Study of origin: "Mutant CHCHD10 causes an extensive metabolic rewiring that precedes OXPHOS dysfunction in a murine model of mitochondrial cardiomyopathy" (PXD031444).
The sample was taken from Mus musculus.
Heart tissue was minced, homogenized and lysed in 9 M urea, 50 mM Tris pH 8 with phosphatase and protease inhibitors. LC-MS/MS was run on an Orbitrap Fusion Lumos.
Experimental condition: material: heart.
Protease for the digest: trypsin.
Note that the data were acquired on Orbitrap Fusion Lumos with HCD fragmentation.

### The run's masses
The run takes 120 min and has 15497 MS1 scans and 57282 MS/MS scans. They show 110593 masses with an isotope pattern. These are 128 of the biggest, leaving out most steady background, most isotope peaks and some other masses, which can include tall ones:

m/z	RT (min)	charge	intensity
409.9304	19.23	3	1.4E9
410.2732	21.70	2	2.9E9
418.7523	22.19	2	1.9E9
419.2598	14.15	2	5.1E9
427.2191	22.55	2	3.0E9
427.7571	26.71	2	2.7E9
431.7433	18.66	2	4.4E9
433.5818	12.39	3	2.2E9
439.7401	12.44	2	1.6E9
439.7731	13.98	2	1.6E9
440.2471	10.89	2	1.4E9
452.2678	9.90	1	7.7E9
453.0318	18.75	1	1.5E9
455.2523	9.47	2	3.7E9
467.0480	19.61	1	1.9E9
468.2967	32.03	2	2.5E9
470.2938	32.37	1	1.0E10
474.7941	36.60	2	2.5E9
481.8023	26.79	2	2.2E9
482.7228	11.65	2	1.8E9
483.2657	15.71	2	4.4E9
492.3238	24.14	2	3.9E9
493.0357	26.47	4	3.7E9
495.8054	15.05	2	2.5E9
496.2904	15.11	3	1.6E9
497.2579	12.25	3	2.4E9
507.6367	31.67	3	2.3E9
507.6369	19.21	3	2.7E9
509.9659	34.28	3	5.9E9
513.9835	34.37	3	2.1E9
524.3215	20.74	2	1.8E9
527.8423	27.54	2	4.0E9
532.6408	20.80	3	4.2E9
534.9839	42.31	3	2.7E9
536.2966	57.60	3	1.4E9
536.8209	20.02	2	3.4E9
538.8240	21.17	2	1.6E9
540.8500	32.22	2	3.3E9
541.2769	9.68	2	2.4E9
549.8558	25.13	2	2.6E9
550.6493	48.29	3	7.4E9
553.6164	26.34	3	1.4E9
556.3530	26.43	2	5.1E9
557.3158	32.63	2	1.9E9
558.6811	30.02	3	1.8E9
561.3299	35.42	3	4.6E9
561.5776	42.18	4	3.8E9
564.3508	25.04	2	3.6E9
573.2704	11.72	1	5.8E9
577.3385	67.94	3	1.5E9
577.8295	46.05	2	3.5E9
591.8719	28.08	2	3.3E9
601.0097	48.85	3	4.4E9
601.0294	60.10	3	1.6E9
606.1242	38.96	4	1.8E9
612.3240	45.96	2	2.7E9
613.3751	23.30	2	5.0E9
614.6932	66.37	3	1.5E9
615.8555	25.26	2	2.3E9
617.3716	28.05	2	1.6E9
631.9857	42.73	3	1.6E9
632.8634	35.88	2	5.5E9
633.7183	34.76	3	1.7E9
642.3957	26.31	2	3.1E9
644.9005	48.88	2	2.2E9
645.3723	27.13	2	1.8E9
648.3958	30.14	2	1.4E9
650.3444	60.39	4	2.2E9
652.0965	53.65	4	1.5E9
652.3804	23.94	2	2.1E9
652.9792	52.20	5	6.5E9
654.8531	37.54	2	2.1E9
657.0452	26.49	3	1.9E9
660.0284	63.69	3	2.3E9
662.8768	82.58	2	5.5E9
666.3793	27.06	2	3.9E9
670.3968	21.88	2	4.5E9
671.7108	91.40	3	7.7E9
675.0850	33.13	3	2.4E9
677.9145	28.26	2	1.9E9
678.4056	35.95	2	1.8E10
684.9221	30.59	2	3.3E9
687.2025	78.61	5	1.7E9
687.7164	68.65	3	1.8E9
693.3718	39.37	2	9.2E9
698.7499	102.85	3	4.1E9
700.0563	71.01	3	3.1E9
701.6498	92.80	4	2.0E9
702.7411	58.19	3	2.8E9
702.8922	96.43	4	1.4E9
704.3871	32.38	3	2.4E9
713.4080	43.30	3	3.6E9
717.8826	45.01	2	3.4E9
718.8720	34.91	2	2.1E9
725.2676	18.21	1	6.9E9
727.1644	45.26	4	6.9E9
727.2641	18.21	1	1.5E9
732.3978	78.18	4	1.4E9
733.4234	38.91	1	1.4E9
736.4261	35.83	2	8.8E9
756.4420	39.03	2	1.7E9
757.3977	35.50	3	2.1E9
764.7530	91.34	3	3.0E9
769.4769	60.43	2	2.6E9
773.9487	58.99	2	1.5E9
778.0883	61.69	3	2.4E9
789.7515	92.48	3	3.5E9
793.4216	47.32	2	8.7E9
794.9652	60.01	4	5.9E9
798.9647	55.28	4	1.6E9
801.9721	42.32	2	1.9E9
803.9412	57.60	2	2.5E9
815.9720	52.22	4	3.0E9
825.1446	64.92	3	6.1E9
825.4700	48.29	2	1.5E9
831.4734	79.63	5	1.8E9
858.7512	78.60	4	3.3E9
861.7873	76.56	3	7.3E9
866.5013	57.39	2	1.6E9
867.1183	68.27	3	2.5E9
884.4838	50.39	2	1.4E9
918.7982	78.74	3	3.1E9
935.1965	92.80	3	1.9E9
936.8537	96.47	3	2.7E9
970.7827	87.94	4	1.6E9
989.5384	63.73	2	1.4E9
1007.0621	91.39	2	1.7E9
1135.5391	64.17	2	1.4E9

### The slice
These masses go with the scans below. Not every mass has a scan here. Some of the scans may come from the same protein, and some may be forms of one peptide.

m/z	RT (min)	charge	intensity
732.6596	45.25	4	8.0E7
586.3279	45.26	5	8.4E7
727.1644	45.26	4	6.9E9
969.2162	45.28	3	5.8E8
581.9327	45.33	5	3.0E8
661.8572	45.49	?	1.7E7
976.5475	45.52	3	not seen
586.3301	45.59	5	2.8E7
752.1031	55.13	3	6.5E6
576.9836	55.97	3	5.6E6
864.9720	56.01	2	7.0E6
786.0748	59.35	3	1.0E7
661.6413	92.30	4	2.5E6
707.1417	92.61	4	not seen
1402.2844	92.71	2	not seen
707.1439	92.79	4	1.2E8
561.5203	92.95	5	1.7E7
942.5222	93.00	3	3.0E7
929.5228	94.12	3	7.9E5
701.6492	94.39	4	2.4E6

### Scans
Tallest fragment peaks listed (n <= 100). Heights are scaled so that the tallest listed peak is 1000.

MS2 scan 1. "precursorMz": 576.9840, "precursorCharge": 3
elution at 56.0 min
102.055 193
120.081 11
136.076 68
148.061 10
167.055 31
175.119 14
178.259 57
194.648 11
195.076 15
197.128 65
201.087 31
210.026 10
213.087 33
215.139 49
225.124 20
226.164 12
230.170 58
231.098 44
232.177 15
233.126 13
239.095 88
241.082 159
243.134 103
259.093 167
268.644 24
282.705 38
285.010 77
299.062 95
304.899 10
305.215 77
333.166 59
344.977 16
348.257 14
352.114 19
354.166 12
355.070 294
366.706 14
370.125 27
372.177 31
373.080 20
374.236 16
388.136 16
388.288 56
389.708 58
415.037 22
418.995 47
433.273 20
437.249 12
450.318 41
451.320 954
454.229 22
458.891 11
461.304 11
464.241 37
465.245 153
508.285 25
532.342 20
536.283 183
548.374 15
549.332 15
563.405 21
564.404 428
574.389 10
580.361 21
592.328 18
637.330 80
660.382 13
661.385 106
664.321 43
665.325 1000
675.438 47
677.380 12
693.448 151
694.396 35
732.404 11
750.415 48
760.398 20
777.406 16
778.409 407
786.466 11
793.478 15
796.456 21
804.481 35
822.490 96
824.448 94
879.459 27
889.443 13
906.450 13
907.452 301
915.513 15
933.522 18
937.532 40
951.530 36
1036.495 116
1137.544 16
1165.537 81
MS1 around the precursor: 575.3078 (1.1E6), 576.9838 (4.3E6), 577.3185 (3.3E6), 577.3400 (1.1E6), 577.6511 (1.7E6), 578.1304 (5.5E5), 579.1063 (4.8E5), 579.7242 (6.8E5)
Annotated peaks: 102.055 E immonium, 201.087 int(AE), 215.139 int(EL-CO), 225.124 int(EL-H2O), 226.164 y1^2+, 231.098 int(EE-CO), 241.082 int(EE-H2O), 243.134 int(EL), 259.093 int(EE), 282.705 y2^2+, 305.215 tag ion, 354.166 int(ELE-H2O), 370.125 int(EEE-H2O), 372.177 int(ELE), 388.136 int(EEE), 437.249 a1, 451.320 y1, 465.245 b1, 508.285 a2, 536.283 b2, 564.404 y2, 637.330 a3, 665.325 b3, 675.438 y3-H2O, 693.448 y3, 750.415 a4, 760.398 b4-H2O, 778.409 b4, 804.481 y4-H2O, 822.490 y4, 879.459 a5, 889.443 b5-H2O, 907.452 b5, 933.522 y5-H2O, 951.530 y5, 1036.495 b6, 1137.544 a7, 1165.537 b7
Putative IDs:
* (tmtpro)-C(cam)AELEEELK(tmtpro) [0.99]
From: Tropomyosin alpha-1 chain (Tpm1, P58771)

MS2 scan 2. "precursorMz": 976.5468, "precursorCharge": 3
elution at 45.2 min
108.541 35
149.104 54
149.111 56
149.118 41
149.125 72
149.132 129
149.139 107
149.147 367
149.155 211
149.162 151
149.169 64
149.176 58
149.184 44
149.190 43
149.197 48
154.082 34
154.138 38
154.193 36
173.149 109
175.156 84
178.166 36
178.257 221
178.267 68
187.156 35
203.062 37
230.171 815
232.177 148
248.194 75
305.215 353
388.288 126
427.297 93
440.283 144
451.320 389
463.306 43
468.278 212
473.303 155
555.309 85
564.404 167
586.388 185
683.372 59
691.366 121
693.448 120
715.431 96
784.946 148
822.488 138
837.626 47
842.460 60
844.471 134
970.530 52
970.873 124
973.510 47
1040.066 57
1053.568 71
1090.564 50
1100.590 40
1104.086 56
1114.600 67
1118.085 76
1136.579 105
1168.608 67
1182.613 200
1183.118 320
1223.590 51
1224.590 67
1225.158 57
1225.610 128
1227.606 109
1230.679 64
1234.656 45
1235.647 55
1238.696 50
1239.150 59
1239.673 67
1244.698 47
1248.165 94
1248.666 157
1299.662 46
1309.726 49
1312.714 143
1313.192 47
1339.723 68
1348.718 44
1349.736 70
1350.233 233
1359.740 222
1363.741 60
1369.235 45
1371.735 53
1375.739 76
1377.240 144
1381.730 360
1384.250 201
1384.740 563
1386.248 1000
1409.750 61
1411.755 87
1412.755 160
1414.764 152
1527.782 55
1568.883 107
Annotated peaks: 305.215 tag ion, 440.283 a1, 451.320 y1, 468.278 b1, 555.309 b2, 564.404 y2, 683.372 b3, 693.448 y3, 784.946 y7^2+, 822.488 y4, 842.460 y8^2+, 970.530 p-H2O^3+, 970.873 p-NH3^3+, 973.510 y5, 1053.568 b9^2+, 1118.085 b10^2+, 1136.579 y6, 1182.613 b11^2+, 1183.118 b11^2+ isotope, 1230.679 y12^2+, 1239.150 b12^2+, 1359.740 b6, 1568.883 y7
Putative IDs:
* (tmtpro)-YSQK(tmtpro)EDK(tmtpro)YEEEIK(tmtpro) plus a sodium ion in place of a proton (+21.982 Da), site not determined [0.90]
From: Tropomyosin alpha-1 chain (Tpm1, P58771) (or a close relative)

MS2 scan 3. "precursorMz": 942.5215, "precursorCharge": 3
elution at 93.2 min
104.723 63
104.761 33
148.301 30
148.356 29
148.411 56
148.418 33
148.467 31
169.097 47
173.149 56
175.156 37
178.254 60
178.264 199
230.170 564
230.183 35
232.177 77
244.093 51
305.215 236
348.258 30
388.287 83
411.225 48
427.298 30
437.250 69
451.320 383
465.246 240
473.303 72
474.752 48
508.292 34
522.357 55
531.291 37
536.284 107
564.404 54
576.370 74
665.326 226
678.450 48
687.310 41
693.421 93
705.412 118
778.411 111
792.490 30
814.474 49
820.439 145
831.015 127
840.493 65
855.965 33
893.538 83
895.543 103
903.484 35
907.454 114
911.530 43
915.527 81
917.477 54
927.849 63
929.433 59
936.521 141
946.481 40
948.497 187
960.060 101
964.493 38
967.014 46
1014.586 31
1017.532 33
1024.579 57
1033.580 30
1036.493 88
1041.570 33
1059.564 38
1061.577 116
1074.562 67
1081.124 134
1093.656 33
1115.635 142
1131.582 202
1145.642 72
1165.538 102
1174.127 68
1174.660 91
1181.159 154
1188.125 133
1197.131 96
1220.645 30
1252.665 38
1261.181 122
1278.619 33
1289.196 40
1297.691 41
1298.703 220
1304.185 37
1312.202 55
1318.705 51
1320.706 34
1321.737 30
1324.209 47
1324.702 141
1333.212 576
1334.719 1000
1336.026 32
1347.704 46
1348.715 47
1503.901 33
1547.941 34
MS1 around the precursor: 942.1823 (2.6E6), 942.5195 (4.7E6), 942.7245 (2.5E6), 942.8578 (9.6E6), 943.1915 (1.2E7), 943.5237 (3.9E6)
Annotated peaks: none
Putative IDs: no reliable match

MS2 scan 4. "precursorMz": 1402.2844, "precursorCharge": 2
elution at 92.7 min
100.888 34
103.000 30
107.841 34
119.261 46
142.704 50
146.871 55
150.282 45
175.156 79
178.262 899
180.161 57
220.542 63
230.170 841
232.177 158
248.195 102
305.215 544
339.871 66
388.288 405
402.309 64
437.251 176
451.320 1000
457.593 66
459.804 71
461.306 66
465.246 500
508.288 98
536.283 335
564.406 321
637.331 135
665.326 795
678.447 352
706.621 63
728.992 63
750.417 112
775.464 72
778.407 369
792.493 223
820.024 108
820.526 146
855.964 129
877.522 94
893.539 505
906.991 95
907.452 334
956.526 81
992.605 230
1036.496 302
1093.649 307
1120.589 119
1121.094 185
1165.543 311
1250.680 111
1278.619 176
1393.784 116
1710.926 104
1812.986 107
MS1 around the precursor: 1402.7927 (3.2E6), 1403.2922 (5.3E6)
Against scan 1, this peptide measures about 1074.62 Da heavier. The peaks in common include scan 1's b2, b3, b4, b5, b6, b7, y1 and y2. Shifted by that mass, divided by the ion's charge: scan 1's y2^2+ to 820.024 (y9^2+ here).
Annotated peaks: 305.215 tag ion, 437.251 a1, 451.320 y1, 465.246 b1, 508.288 a2, 536.283 b2, 564.406 y2, 637.331 a3, 665.326 b3, 678.447 y3, 750.417 a4, 775.464 y4-NH3, 778.407 b4, 792.493 y4, 820.024 y9^2+, 820.526 y9^2+ isotope, 855.964 b9^2+, 893.539 y5, 907.452 b5, 992.605 y6, 1036.496 b6, 1093.649 y7, 1120.589 b14^2+, 1121.094 b14^2+ isotope, 1165.543 b7, 1278.619 b8, 1393.784 p-NH3^2+, 1710.926 b9
Putative IDs:
* (tmtpro)-C(cam)AELEEELK(tmtpro)TVTNNLK(tmtpro) [0.99]
From: Tropomyosin alpha-1 chain (Tpm1, P58771)

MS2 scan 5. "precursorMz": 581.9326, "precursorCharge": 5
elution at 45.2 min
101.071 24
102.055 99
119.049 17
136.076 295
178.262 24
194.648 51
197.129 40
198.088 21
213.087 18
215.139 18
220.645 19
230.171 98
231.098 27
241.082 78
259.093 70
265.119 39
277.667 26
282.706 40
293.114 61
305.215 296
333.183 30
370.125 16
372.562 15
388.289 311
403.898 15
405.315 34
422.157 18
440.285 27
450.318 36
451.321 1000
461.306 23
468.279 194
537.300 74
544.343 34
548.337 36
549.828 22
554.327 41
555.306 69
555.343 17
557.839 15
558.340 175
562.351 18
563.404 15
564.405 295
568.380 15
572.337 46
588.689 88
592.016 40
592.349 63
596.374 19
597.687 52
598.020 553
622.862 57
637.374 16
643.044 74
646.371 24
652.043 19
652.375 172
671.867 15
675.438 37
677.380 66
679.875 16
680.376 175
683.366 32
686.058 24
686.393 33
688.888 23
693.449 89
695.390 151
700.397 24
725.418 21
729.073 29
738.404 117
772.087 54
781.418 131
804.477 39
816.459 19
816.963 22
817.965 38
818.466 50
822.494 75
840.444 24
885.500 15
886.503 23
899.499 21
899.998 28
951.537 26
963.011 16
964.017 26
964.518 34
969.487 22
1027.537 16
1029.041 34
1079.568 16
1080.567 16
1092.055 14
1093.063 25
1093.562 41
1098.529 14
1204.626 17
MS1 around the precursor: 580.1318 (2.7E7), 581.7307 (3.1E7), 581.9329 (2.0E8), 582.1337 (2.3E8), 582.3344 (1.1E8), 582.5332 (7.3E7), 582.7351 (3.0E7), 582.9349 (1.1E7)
Relative to scan 2, this peptide measures about 21.99 Da lighter. Recurring here: scan 2's b1, b2, b3, y1, y2, y3 and y4. Shifted by that mass: scan 2's y5 to 951.537.
Annotated peaks: 101.071 Q immonium, 102.055 E immonium, 136.076 Y immonium, 231.098 int(EE-CO), 241.082 int(EE-H2O), 259.093 int(EE), 265.119 int(YE-CO), 282.706 y2^2+, 293.114 int(YE), 305.215 tag ion, 422.157 int(YEE), 440.285 a1, 451.321 y1, 468.279 b1, 537.300 b2-H2O, 544.343 int(K(tmtpro)E-H2O), 548.337 int(DK(tmtpro)), 549.828 b4-NH3^2+, 555.306 b2, 558.340 b4^2+, 562.351 int(K(tmtpro)E), 564.405 y2, 568.380 int(K(tmtpro)Y-CO), 596.374 int(K(tmtpro)Y), 598.020 b7^3+, 622.862 b5^2+, 652.375 b8^3+, 671.867 b6-NH3^2+, 675.438 y3-H2O, 677.380 int(K(tmtpro)ED), 680.376 b6^2+, 683.366 b3, 693.449 y3, 695.390 b9^3+, 725.418 int(K(tmtpro)YE), 738.404 b10^3+, 781.418 b11^3+, 804.477 y4-H2O, 822.494 y4, 840.444 int(EDK(tmtpro)Y), 951.537 y5
Putative IDs:
* (tmtpro)-YSQK(tmtpro)EDK(tmtpro)YEEEIK(tmtpro) [0.99]
From: Tropomyosin alpha-1 chain (Tpm1, P58771) (or a close relative)

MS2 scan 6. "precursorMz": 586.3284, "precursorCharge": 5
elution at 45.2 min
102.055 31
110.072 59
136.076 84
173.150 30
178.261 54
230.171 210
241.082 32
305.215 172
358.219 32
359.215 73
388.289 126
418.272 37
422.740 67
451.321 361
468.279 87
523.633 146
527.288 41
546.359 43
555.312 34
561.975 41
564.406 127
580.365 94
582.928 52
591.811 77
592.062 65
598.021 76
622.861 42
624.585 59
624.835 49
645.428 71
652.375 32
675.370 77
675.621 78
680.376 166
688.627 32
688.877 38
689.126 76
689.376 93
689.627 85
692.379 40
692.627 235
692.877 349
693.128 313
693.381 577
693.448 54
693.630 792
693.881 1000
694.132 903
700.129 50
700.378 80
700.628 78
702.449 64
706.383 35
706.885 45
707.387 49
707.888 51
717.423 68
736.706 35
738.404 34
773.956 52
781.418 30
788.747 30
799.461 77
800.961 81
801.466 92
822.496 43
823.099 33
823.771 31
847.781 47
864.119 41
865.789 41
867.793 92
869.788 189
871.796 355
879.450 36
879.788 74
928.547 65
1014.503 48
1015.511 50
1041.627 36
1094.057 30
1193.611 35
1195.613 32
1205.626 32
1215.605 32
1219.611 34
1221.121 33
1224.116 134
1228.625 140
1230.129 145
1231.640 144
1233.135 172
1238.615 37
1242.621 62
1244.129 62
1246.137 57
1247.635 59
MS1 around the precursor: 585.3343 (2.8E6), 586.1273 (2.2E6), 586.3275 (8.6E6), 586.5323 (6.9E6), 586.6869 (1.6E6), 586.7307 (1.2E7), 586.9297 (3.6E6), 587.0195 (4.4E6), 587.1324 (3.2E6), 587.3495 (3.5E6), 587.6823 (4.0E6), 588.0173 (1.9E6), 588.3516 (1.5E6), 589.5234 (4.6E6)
Annotated peaks: 102.055 E immonium, 136.076 Y immonium, 305.215 tag ion, 422.740 y4^2+, 451.321 y1, 468.279 b1, 523.633 y7^3+, 555.312 b2, 561.975 y8^3+, 564.406 y2, 582.928 p-NH3^5+, 598.021 b7^3+, 622.861 b5^2+, 652.375 b8^3+, 680.376 b6^2+, 693.448 y3, 788.747 b11^3+
Putative IDs:
* (tmtpro)-YSQK(tmtpro)EDK(tmtpro)YEEEIK(tmtpro) plus a sodium ion in place of a proton (+21.982 Da), site not determined [0.40]
From: Tropomyosin alpha-1 chain (Tpm1, P58771) (or a close relative), if the peptide is right

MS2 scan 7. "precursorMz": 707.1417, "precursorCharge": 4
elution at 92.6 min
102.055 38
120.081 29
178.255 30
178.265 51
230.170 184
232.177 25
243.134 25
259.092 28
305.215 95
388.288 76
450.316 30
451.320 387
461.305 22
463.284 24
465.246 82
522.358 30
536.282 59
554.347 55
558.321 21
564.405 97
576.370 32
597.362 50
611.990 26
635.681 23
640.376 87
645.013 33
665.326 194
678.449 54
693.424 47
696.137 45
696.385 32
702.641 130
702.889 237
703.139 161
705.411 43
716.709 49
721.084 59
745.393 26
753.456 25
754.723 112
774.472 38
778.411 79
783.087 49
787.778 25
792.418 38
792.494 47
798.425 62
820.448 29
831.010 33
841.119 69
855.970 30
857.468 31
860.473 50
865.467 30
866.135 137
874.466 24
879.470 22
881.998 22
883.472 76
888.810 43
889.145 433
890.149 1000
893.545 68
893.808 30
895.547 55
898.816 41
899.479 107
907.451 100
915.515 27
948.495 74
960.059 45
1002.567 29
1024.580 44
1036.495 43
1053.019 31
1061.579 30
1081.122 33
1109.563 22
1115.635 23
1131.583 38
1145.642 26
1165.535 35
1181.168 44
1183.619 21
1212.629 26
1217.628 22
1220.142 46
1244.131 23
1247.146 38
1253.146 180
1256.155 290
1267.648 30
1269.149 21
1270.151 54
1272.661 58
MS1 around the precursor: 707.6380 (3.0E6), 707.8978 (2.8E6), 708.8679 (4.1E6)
Annotated peaks: none
Putative IDs: none found

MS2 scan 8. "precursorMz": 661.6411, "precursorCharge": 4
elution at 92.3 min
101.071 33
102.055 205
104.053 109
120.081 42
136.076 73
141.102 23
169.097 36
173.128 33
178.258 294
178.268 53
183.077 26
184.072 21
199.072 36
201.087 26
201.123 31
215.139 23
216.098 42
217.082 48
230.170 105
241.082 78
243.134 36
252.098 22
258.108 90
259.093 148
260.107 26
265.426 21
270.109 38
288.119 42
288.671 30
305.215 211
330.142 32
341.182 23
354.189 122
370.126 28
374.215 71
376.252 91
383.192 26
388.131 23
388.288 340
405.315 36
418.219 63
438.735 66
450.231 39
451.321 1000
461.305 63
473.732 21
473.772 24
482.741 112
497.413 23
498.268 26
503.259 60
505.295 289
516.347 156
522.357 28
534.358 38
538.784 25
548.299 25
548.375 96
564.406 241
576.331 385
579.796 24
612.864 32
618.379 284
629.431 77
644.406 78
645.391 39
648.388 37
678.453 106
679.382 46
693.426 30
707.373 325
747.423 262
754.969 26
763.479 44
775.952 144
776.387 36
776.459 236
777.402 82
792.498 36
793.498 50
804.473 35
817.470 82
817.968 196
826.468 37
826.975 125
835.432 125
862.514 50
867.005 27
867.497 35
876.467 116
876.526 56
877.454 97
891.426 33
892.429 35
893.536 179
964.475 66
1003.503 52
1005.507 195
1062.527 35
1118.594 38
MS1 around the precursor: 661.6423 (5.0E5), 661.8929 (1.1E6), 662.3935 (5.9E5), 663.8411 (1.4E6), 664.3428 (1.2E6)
Compared with scan 4, the neutral mass is about 160.02 Da lighter. Recurring here: that scan's y1, y2, y3, y4 and y5. Shifted by that mass: that scan's b3 to 505.295 (b2 here), b4 to 618.379 (b3 here), b5 to 747.423 (b4 here), b6 to 876.467 (b5 here), b7 to 1005.507 (b6 here).
Annotated peaks: 102.055 E immonium, 305.215 tag ion, 330.142 int(TNN), 376.252 b1, 451.321 y1, 505.295 b2, 564.406 y2, 618.379 b3, 678.453 y3, 747.423 b4, 754.969 y8-NH3^2+, 763.479 y8^2+, 775.952 b8^2+, 776.459 b8^2+ isotope, 792.498 y4, 817.470 b9-H2O^2+, 817.968 b9-NH3^2+, 826.468 b9^2+, 867.005 b10-H2O^2+, 867.497 b10-NH3^2+, 876.467 b5, 893.536 y5, 1005.507 b6, 1118.594 b7
Putative IDs:
* (tmtpro)-AELEEELK(tmtpro)TVTNNLK(tmtpro) [0.99]
From: Tropomyosin alpha-1 chain (Tpm1, P58771)

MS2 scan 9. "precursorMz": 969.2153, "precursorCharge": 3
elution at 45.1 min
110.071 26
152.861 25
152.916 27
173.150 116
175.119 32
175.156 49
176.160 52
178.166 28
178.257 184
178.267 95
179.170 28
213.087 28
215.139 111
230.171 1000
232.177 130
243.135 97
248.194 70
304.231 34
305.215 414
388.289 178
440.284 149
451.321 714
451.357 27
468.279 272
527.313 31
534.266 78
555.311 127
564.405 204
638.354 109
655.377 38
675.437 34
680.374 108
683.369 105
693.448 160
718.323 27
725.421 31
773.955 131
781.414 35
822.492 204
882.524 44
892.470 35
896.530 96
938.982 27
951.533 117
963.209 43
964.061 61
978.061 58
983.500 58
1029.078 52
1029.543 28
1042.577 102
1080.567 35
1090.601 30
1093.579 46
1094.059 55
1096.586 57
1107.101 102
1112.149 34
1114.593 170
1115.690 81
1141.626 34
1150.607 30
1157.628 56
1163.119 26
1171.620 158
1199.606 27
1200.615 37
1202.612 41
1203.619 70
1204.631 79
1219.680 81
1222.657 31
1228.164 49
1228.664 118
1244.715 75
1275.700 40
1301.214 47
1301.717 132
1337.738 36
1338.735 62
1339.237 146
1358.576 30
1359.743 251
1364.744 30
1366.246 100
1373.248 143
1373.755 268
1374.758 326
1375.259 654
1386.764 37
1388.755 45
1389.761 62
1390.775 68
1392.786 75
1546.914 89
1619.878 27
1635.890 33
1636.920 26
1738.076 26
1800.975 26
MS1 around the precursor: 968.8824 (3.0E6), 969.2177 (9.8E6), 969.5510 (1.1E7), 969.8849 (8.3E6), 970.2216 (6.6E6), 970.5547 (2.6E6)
Same neutral mass as scan 5, in a different charge state and at about the same time. The peaks in common include scan 5's b2, b3, b6^2+, y1, y2, y3, y4 and y5.
Annotated peaks: 305.215 tag ion, 440.284 a1, 451.321 y1, 468.279 b1, 527.313 a2, 555.311 b2, 564.405 y2, 655.377 a3, 675.437 y3-H2O, 680.374 b6^2+, 683.369 b3, 693.448 y3, 725.421 int(K(tmtpro)YE), 773.955 y7^2+, 822.492 y4, 896.530 b7^2+, 951.533 y5, 963.209 p-H2O^3+, 978.061 b8^2+, 1042.577 b9^2+, 1096.586 y6-H2O, 1107.101 b10^2+, 1112.149 y10^2+, 1114.593 y6, 1163.119 b11-NH3^2+, 1171.620 b11^2+, 1219.680 y12^2+, 1228.164 b12^2+, 1228.664 b12^2+ isotope, 1244.715 b5, 1359.743 b6, 1546.914 y7
Putative IDs:
* (tmtpro)-YSQK(tmtpro)EDK(tmtpro)YEEEIK(tmtpro) [0.99]
From: Tropomyosin alpha-1 chain (Tpm1, P58771) (or a close relative)

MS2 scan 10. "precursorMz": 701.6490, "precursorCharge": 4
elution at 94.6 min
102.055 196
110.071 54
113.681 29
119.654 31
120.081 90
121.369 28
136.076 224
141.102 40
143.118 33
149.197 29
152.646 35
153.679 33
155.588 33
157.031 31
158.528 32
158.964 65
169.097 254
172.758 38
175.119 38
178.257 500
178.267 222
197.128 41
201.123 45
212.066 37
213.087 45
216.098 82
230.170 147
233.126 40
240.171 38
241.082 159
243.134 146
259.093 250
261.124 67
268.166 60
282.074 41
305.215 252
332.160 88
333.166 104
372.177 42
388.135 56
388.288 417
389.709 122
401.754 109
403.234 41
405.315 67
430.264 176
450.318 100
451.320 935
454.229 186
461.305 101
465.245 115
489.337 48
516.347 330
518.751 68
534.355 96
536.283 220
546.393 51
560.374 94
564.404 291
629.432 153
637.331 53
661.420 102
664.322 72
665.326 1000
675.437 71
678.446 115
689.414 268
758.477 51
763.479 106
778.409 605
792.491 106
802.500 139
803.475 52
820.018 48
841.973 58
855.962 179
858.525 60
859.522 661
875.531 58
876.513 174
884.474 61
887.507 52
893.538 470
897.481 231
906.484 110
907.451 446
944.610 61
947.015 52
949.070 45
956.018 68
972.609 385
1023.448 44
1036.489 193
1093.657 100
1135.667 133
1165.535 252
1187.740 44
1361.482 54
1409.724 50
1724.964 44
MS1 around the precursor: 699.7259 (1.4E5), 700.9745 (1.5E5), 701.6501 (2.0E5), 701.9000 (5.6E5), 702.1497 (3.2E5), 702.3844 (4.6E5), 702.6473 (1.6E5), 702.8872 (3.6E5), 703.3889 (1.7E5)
The same neutral mass as scan 4, in a different charge state, but 2 min later. The peaks in common include scan 4's b9^2+, y1, y2, y3, y4, y5, y7 and y9^2+.
Annotated peaks: 102.055 E immonium, 201.123 int(TV), 216.098 int(TN), 241.082 int(EE-H2O), 243.134 int(EL), 259.093 int(EE), 305.215 tag ion, 372.177 int(ELE), 388.135 int(EEE), 451.320 y1, 465.245 b1, 516.347 int(K(tmtpro)T-H2O), 534.355 int(K(tmtpro)T), 536.283 b2, 546.393 y2-H2O, 564.404 y2, 637.331 a3, 661.420 y3-NH3, 665.326 b3, 675.437 int(ELK(tmtpro)), 678.446 y3, 763.479 y8^2+, 778.409 b4, 792.491 y4, 820.018 y9^2+, 855.962 b9^2+, 875.531 y5-H2O, 876.513 y5-NH3, 893.538 y5, 897.481 b10-H2O^2+, 906.484 b10^2+, 907.451 b5, 947.015 b11-H2O^2+, 949.070 y11^2+, 956.018 b11^2+, 1036.489 b6, 1093.657 y7, 1165.535 b7
Putative IDs:
* (tmtpro)-C(cam)AELEEELK(tmtpro)TVTNNLK(tmtpro) [0.99]
From: Tropomyosin alpha-1 chain (Tpm1, P58771)

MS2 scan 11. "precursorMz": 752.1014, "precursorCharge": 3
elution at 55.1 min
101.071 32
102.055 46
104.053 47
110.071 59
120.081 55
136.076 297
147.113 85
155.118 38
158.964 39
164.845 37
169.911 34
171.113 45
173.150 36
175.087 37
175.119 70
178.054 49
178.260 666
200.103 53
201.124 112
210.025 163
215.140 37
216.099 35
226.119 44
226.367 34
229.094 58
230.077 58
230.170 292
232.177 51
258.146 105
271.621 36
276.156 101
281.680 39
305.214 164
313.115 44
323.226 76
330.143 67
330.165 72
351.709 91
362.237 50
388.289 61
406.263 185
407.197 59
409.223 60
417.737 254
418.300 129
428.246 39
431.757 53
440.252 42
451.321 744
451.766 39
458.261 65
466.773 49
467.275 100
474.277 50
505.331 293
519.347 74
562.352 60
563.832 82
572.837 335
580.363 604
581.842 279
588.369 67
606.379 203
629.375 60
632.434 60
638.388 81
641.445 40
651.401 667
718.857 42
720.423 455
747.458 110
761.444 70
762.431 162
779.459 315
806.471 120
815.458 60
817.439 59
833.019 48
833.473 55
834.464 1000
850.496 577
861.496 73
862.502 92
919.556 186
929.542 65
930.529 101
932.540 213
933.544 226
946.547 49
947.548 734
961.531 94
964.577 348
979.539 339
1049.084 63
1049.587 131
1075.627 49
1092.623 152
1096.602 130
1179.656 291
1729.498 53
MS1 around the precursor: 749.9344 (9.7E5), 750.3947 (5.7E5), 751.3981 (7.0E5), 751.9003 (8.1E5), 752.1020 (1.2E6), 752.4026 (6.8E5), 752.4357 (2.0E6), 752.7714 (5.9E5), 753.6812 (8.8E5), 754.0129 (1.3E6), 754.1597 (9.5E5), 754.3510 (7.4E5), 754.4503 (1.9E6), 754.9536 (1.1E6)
Annotated peaks: 101.071 Q immonium, 102.055 E immonium, 201.124 b2, 281.680 y2-H2O^2+, 305.214 tag ion, 330.143 int(TNN), 330.165 int(SLE), 451.321 y1, 562.352 y2-H2O, 572.837 b8-H2O^2+, 580.363 y2, 581.842 b8^2+, 629.375 b9-H2O^2+, 638.388 b9^2+, 651.401 y3, 761.444 y4-H2O, 762.431 y4-NH3, 779.459 y4, 833.473 y5-NH3, 850.496 y5, 961.531 y6-H2O, 979.539 y6, 1092.623 y7, 1179.656 y8
Putative IDs:
* TVTNNLK(tmtpro)SLEAQAEK(tmtpro) [0.99]
From: Tropomyosin alpha-1 chain (Tpm1, P58771)

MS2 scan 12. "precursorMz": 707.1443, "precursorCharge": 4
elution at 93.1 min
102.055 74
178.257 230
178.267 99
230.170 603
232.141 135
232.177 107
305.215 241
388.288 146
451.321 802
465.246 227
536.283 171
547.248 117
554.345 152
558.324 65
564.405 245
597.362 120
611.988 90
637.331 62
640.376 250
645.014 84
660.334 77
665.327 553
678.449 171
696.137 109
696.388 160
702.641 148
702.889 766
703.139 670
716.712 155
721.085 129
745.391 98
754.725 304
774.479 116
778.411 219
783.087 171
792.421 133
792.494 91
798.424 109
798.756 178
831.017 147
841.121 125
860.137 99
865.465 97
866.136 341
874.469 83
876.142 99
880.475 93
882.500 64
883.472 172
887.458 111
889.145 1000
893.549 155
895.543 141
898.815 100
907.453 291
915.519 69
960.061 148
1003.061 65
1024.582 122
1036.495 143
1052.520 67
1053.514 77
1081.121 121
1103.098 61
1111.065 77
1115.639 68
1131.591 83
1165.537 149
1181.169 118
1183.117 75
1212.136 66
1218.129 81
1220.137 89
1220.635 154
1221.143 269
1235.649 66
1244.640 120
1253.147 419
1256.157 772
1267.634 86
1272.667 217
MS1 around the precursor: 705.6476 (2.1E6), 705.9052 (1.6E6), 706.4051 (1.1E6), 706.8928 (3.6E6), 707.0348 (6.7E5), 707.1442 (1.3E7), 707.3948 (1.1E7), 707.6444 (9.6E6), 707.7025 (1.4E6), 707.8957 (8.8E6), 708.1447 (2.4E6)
Annotated peaks: none
Putative IDs: unidentified

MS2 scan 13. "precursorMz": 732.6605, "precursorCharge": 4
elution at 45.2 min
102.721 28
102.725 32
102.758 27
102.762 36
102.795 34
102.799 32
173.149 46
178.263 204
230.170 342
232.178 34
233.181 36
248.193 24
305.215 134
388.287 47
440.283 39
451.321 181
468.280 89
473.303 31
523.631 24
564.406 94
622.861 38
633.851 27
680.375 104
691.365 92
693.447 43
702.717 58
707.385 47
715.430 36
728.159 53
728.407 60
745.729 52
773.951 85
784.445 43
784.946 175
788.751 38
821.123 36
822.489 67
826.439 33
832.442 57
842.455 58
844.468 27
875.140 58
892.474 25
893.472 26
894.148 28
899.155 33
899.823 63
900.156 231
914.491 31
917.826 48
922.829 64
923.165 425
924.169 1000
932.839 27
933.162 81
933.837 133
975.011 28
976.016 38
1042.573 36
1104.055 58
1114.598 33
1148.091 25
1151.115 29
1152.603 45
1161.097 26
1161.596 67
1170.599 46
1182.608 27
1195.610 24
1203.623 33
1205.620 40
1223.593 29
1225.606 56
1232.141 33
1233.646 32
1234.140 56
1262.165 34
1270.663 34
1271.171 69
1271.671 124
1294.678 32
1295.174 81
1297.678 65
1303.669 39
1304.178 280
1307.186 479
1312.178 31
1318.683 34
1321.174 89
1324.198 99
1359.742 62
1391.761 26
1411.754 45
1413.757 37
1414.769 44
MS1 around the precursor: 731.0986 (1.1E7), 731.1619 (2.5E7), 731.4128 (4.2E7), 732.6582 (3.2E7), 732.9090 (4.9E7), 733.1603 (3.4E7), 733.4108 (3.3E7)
The same neutral mass as scan 2, at another charge and at about the same time. A modification may sit on another residue here, which would move the fragments between the two sites. The peaks in common include that scan's b1, b6, b11^2+, y1, y2, y3, y7^2+ and y8^2+.
Annotated peaks: 305.215 tag ion, 440.283 a1, 451.321 y1, 468.280 b1, 523.631 y7^3+, 564.406 y2, 622.861 b5^2+, 680.375 b6^2+, 693.447 y3, 728.159 p-H2O^4+, 728.407 p-NH3^4+, 745.729 b10^3+, 784.946 y7^2+, 788.751 b11^3+, 826.439 b12^3+, 842.455 y8^2+, 844.468 y4, 1042.573 b9^2+, 1182.608 b11^2+, 1359.742 b6
Putative IDs:
* (tmtpro)-YSQK(tmtpro)EDK(tmtpro)YEEEIK(tmtpro) with a sodium ion in place of a proton (+21.982 Da); the site is not settled [0.90]
From: Tropomyosin alpha-1 chain (Tpm1, P58771) (or a close relative)

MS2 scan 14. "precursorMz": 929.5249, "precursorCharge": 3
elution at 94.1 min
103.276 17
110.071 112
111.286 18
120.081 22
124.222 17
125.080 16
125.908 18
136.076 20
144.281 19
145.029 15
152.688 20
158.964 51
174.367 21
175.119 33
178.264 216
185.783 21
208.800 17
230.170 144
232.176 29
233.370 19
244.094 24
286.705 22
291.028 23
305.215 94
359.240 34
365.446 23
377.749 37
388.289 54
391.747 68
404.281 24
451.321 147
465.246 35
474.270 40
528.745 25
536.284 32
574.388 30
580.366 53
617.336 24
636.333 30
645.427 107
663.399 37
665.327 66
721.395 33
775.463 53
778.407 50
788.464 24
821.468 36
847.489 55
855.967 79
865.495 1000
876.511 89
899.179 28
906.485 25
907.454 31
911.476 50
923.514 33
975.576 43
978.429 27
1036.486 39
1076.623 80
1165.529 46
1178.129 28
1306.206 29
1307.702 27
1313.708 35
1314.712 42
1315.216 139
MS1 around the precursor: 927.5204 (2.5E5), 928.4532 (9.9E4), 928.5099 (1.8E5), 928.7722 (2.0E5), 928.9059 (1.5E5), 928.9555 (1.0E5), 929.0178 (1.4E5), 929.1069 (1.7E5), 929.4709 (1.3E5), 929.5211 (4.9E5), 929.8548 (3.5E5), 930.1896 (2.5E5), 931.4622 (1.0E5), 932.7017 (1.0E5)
Annotated peaks: 305.215 tag ion, 451.321 y1, 465.246 b1, 536.284 b2, 665.327 b3, 775.463 y4, 778.407 b4, 855.967 b9^2+, 876.511 y5, 906.485 b10^2+, 907.454 b5, 923.514 p-H2O^3+, 975.576 y6, 1036.486 b6, 1076.623 y7, 1165.529 b7
Putative IDs:
* (tmtpro)-C(cam)AELEEELK(tmtpro)TVTN(-nh3)NLK(tmtpro) [0.35]
* (tmtpro)-C(cam)AELEEELK(tmtpro)TVTNN(-nh3)LK(tmtpro) [0.35]
The doubt is over which residue is modified.
From: Tropomyosin alpha-1 chain (Tpm1, P58771), if the peptide is right

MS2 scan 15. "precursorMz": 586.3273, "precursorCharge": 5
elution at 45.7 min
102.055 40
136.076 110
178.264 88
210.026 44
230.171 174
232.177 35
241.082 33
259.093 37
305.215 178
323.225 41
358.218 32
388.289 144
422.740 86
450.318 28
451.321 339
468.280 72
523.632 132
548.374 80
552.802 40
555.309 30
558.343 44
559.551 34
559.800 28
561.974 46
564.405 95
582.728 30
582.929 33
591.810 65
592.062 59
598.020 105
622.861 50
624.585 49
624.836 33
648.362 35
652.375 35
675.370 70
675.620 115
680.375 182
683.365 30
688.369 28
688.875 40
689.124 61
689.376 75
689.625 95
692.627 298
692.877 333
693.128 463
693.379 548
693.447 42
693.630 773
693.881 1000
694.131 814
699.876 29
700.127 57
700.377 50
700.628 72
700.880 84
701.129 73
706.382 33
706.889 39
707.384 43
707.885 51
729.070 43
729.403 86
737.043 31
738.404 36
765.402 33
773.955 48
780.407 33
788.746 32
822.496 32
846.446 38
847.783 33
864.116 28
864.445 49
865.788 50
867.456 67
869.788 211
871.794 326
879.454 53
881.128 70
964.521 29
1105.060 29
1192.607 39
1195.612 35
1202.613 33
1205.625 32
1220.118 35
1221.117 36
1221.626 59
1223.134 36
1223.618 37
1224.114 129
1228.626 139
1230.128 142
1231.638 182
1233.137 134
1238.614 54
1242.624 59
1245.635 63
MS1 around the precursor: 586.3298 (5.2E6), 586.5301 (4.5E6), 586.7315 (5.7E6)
Same neutral mass as scan 13, in a different charge state and at about the same time. Shared peaks include that scan's b1, b5^2+, b6^2+, b11^3+, y1, y2, y3 and y7^3+.
Annotated peaks: 102.055 E immonium, 136.076 Y immonium, 305.215 tag ion, 422.740 y4^2+, 451.321 y1, 468.280 b1, 523.632 y7^3+, 555.309 b2, 558.343 b4^2+, 561.974 y8^3+, 564.405 y2, 582.728 p-H2O^5+, 582.929 p-NH3^5+, 598.020 b7^3+, 622.861 b5^2+, 652.375 b8^3+, 680.375 b6^2+, 683.365 b3, 693.447 y3, 788.746 b11^3+
Putative IDs:
* (tmtpro)-YSQK(tmtpro)EDK(tmtpro)YEEEIK(tmtpro), carrying a sodium ion in place of a proton (+21.982 Da) at an undetermined site [0.90]
From: Tropomyosin alpha-1 chain (Tpm1, P58771) (or a close relative)

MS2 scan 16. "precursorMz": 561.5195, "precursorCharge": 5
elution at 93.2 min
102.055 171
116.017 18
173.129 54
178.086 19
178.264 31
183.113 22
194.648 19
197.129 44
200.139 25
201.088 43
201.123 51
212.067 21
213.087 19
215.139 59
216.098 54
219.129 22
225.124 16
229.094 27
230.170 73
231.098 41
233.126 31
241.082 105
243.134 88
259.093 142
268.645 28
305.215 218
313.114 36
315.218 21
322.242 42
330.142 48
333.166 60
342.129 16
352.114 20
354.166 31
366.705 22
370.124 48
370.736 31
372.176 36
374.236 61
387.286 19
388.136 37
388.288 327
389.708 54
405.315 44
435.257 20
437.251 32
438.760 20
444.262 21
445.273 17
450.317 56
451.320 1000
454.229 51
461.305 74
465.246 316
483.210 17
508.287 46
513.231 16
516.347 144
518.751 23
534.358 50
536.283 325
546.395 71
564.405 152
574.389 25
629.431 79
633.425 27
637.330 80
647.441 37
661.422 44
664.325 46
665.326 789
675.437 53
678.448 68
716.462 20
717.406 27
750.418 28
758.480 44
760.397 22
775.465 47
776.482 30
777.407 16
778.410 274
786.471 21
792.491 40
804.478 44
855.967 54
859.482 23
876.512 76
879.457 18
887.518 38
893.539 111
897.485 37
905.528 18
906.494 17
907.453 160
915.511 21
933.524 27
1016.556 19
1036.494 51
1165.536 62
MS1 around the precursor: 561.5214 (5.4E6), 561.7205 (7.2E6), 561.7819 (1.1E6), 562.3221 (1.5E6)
Same neutral mass as scan 10, in a different charge state. Recurring here: scan 10's b7, b9^2+, b10^2+, y1, y2, y3, y4 and y5.
Annotated peaks: 102.055 E immonium, 173.129 int(TV-CO), 183.113 int(TV-H2O), 201.088 int(AE), 201.123 int(TV), 215.139 int(EL-CO), 216.098 int(TN), 225.124 int(EL-H2O), 229.094 int(NN), 231.098 int(EE-CO), 241.082 int(EE-H2O), 243.134 int(EL), 259.093 int(EE), 305.215 tag ion, 330.142 int(TNN), 354.166 int(ELE-H2O), 370.124 int(EEE-H2O), 372.176 int(ELE), 388.136 int(EEE), 437.251 a1, 438.760 y5-NH3^2+, 451.320 y1, 465.246 b1, 508.287 a2, 516.347 int(K(tmtpro)T-H2O), 534.358 int(K(tmtpro)T), 536.283 b2, 546.395 y2-H2O, 564.405 y2, 629.431 int(LK(tmtpro)T-H2O), 633.425 int(K(tmtpro)TV), 637.330 a3, 647.441 int(LK(tmtpro)T), 661.422 y3-NH3, 665.326 b3, 675.437 int(ELK(tmtpro)), 678.448 y3, 750.418 a4, 760.397 b4-H2O, 775.465 y4-NH3, 776.482 int(ELK(tmtpro)T), 778.410 b4, 792.491 y4, 804.478 int(EELK(tmtpro)), 855.967 b9^2+, 876.512 y5-NH3, 879.457 a5, 893.539 y5, 897.485 b10-H2O^2+, 906.494 b10^2+, 907.453 b5, 1036.494 b6, 1165.536 b7
Putative IDs:
* (tmtpro)-C(cam)AELEEELK(tmtpro)TVTNNLK(tmtpro) [0.99]
From: Tropomyosin alpha-1 chain (Tpm1, P58771)

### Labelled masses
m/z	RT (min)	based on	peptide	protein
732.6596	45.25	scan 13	(tmtpro)-YSQK(tmtpro)EDK(tmtpro)YEEEIK(tmtpro) and a sodium ion in place of a proton (+21.982 Da), position not fixed by the fragments	Tpm1 (or a close relative)
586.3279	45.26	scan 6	(tmtpro)-YSQK(tmtpro)EDK(tmtpro)YEEEIK(tmtpro) and a sodium ion in place of a proton (+21.982 Da), position not fixed by the fragments (only a guess)	Tpm1 (or a close relative), if the peptide is right
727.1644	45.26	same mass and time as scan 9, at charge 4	(tmtpro)-YSQK(tmtpro)EDK(tmtpro)YEEEIK(tmtpro)	Tpm1 (or a close relative)
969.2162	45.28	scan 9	(tmtpro)-YSQK(tmtpro)EDK(tmtpro)YEEEIK(tmtpro)	Tpm1 (or a close relative)
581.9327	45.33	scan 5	(tmtpro)-YSQK(tmtpro)EDK(tmtpro)YEEEIK(tmtpro)	Tpm1 (or a close relative)
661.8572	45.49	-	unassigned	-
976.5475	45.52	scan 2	(tmtpro)-YSQK(tmtpro)EDK(tmtpro)YEEEIK(tmtpro) + a sodium ion in place of a proton (+21.982 Da) (site open)	Tpm1 (or a close relative)
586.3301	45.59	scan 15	(tmtpro)-YSQK(tmtpro)EDK(tmtpro)YEEEIK(tmtpro), carrying a sodium ion in place of a proton (+21.982 Da) at an undetermined site	Tpm1 (or a close relative)
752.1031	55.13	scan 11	TVTNNLK(tmtpro)SLEAQAEK(tmtpro)	Tpm1
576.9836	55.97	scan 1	(tmtpro)-C(cam)AELEEELK(tmtpro)	Tpm1
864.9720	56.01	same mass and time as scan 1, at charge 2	(tmtpro)-C(cam)AELEEELK(tmtpro)	Tpm1
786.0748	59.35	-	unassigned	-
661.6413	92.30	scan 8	(tmtpro)-AELEEELK(tmtpro)TVTNNLK(tmtpro)	Tpm1
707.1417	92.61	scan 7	unassigned	-
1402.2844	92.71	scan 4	(tmtpro)-C(cam)AELEEELK(tmtpro)TVTNNLK(tmtpro)	Tpm1
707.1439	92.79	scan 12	unassigned	-
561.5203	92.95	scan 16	(tmtpro)-C(cam)AELEEELK(tmtpro)TVTNNLK(tmtpro)	Tpm1
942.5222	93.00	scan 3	unassigned	-
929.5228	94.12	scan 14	(tmtpro)-C(cam)AELEEELK(tmtpro)TVTN(-nh3)NLK(tmtpro) (only a guess)	Tpm1, if the peptide is right
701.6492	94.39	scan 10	(tmtpro)-C(cam)AELEEELK(tmtpro)TVTNNLK(tmtpro)	Tpm1

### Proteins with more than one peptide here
- Scans 1, 2, 4, 5, 8, 9, 10, 11, 13, 15 and 16: 5 peptides of Tropomyosin alpha-1 chain (Tpm1, P58771). These scans cover residues 190-226 of its 284 residues. 1 of the peptides could also come from a close relative. Scans 6 and 14 may belong here too.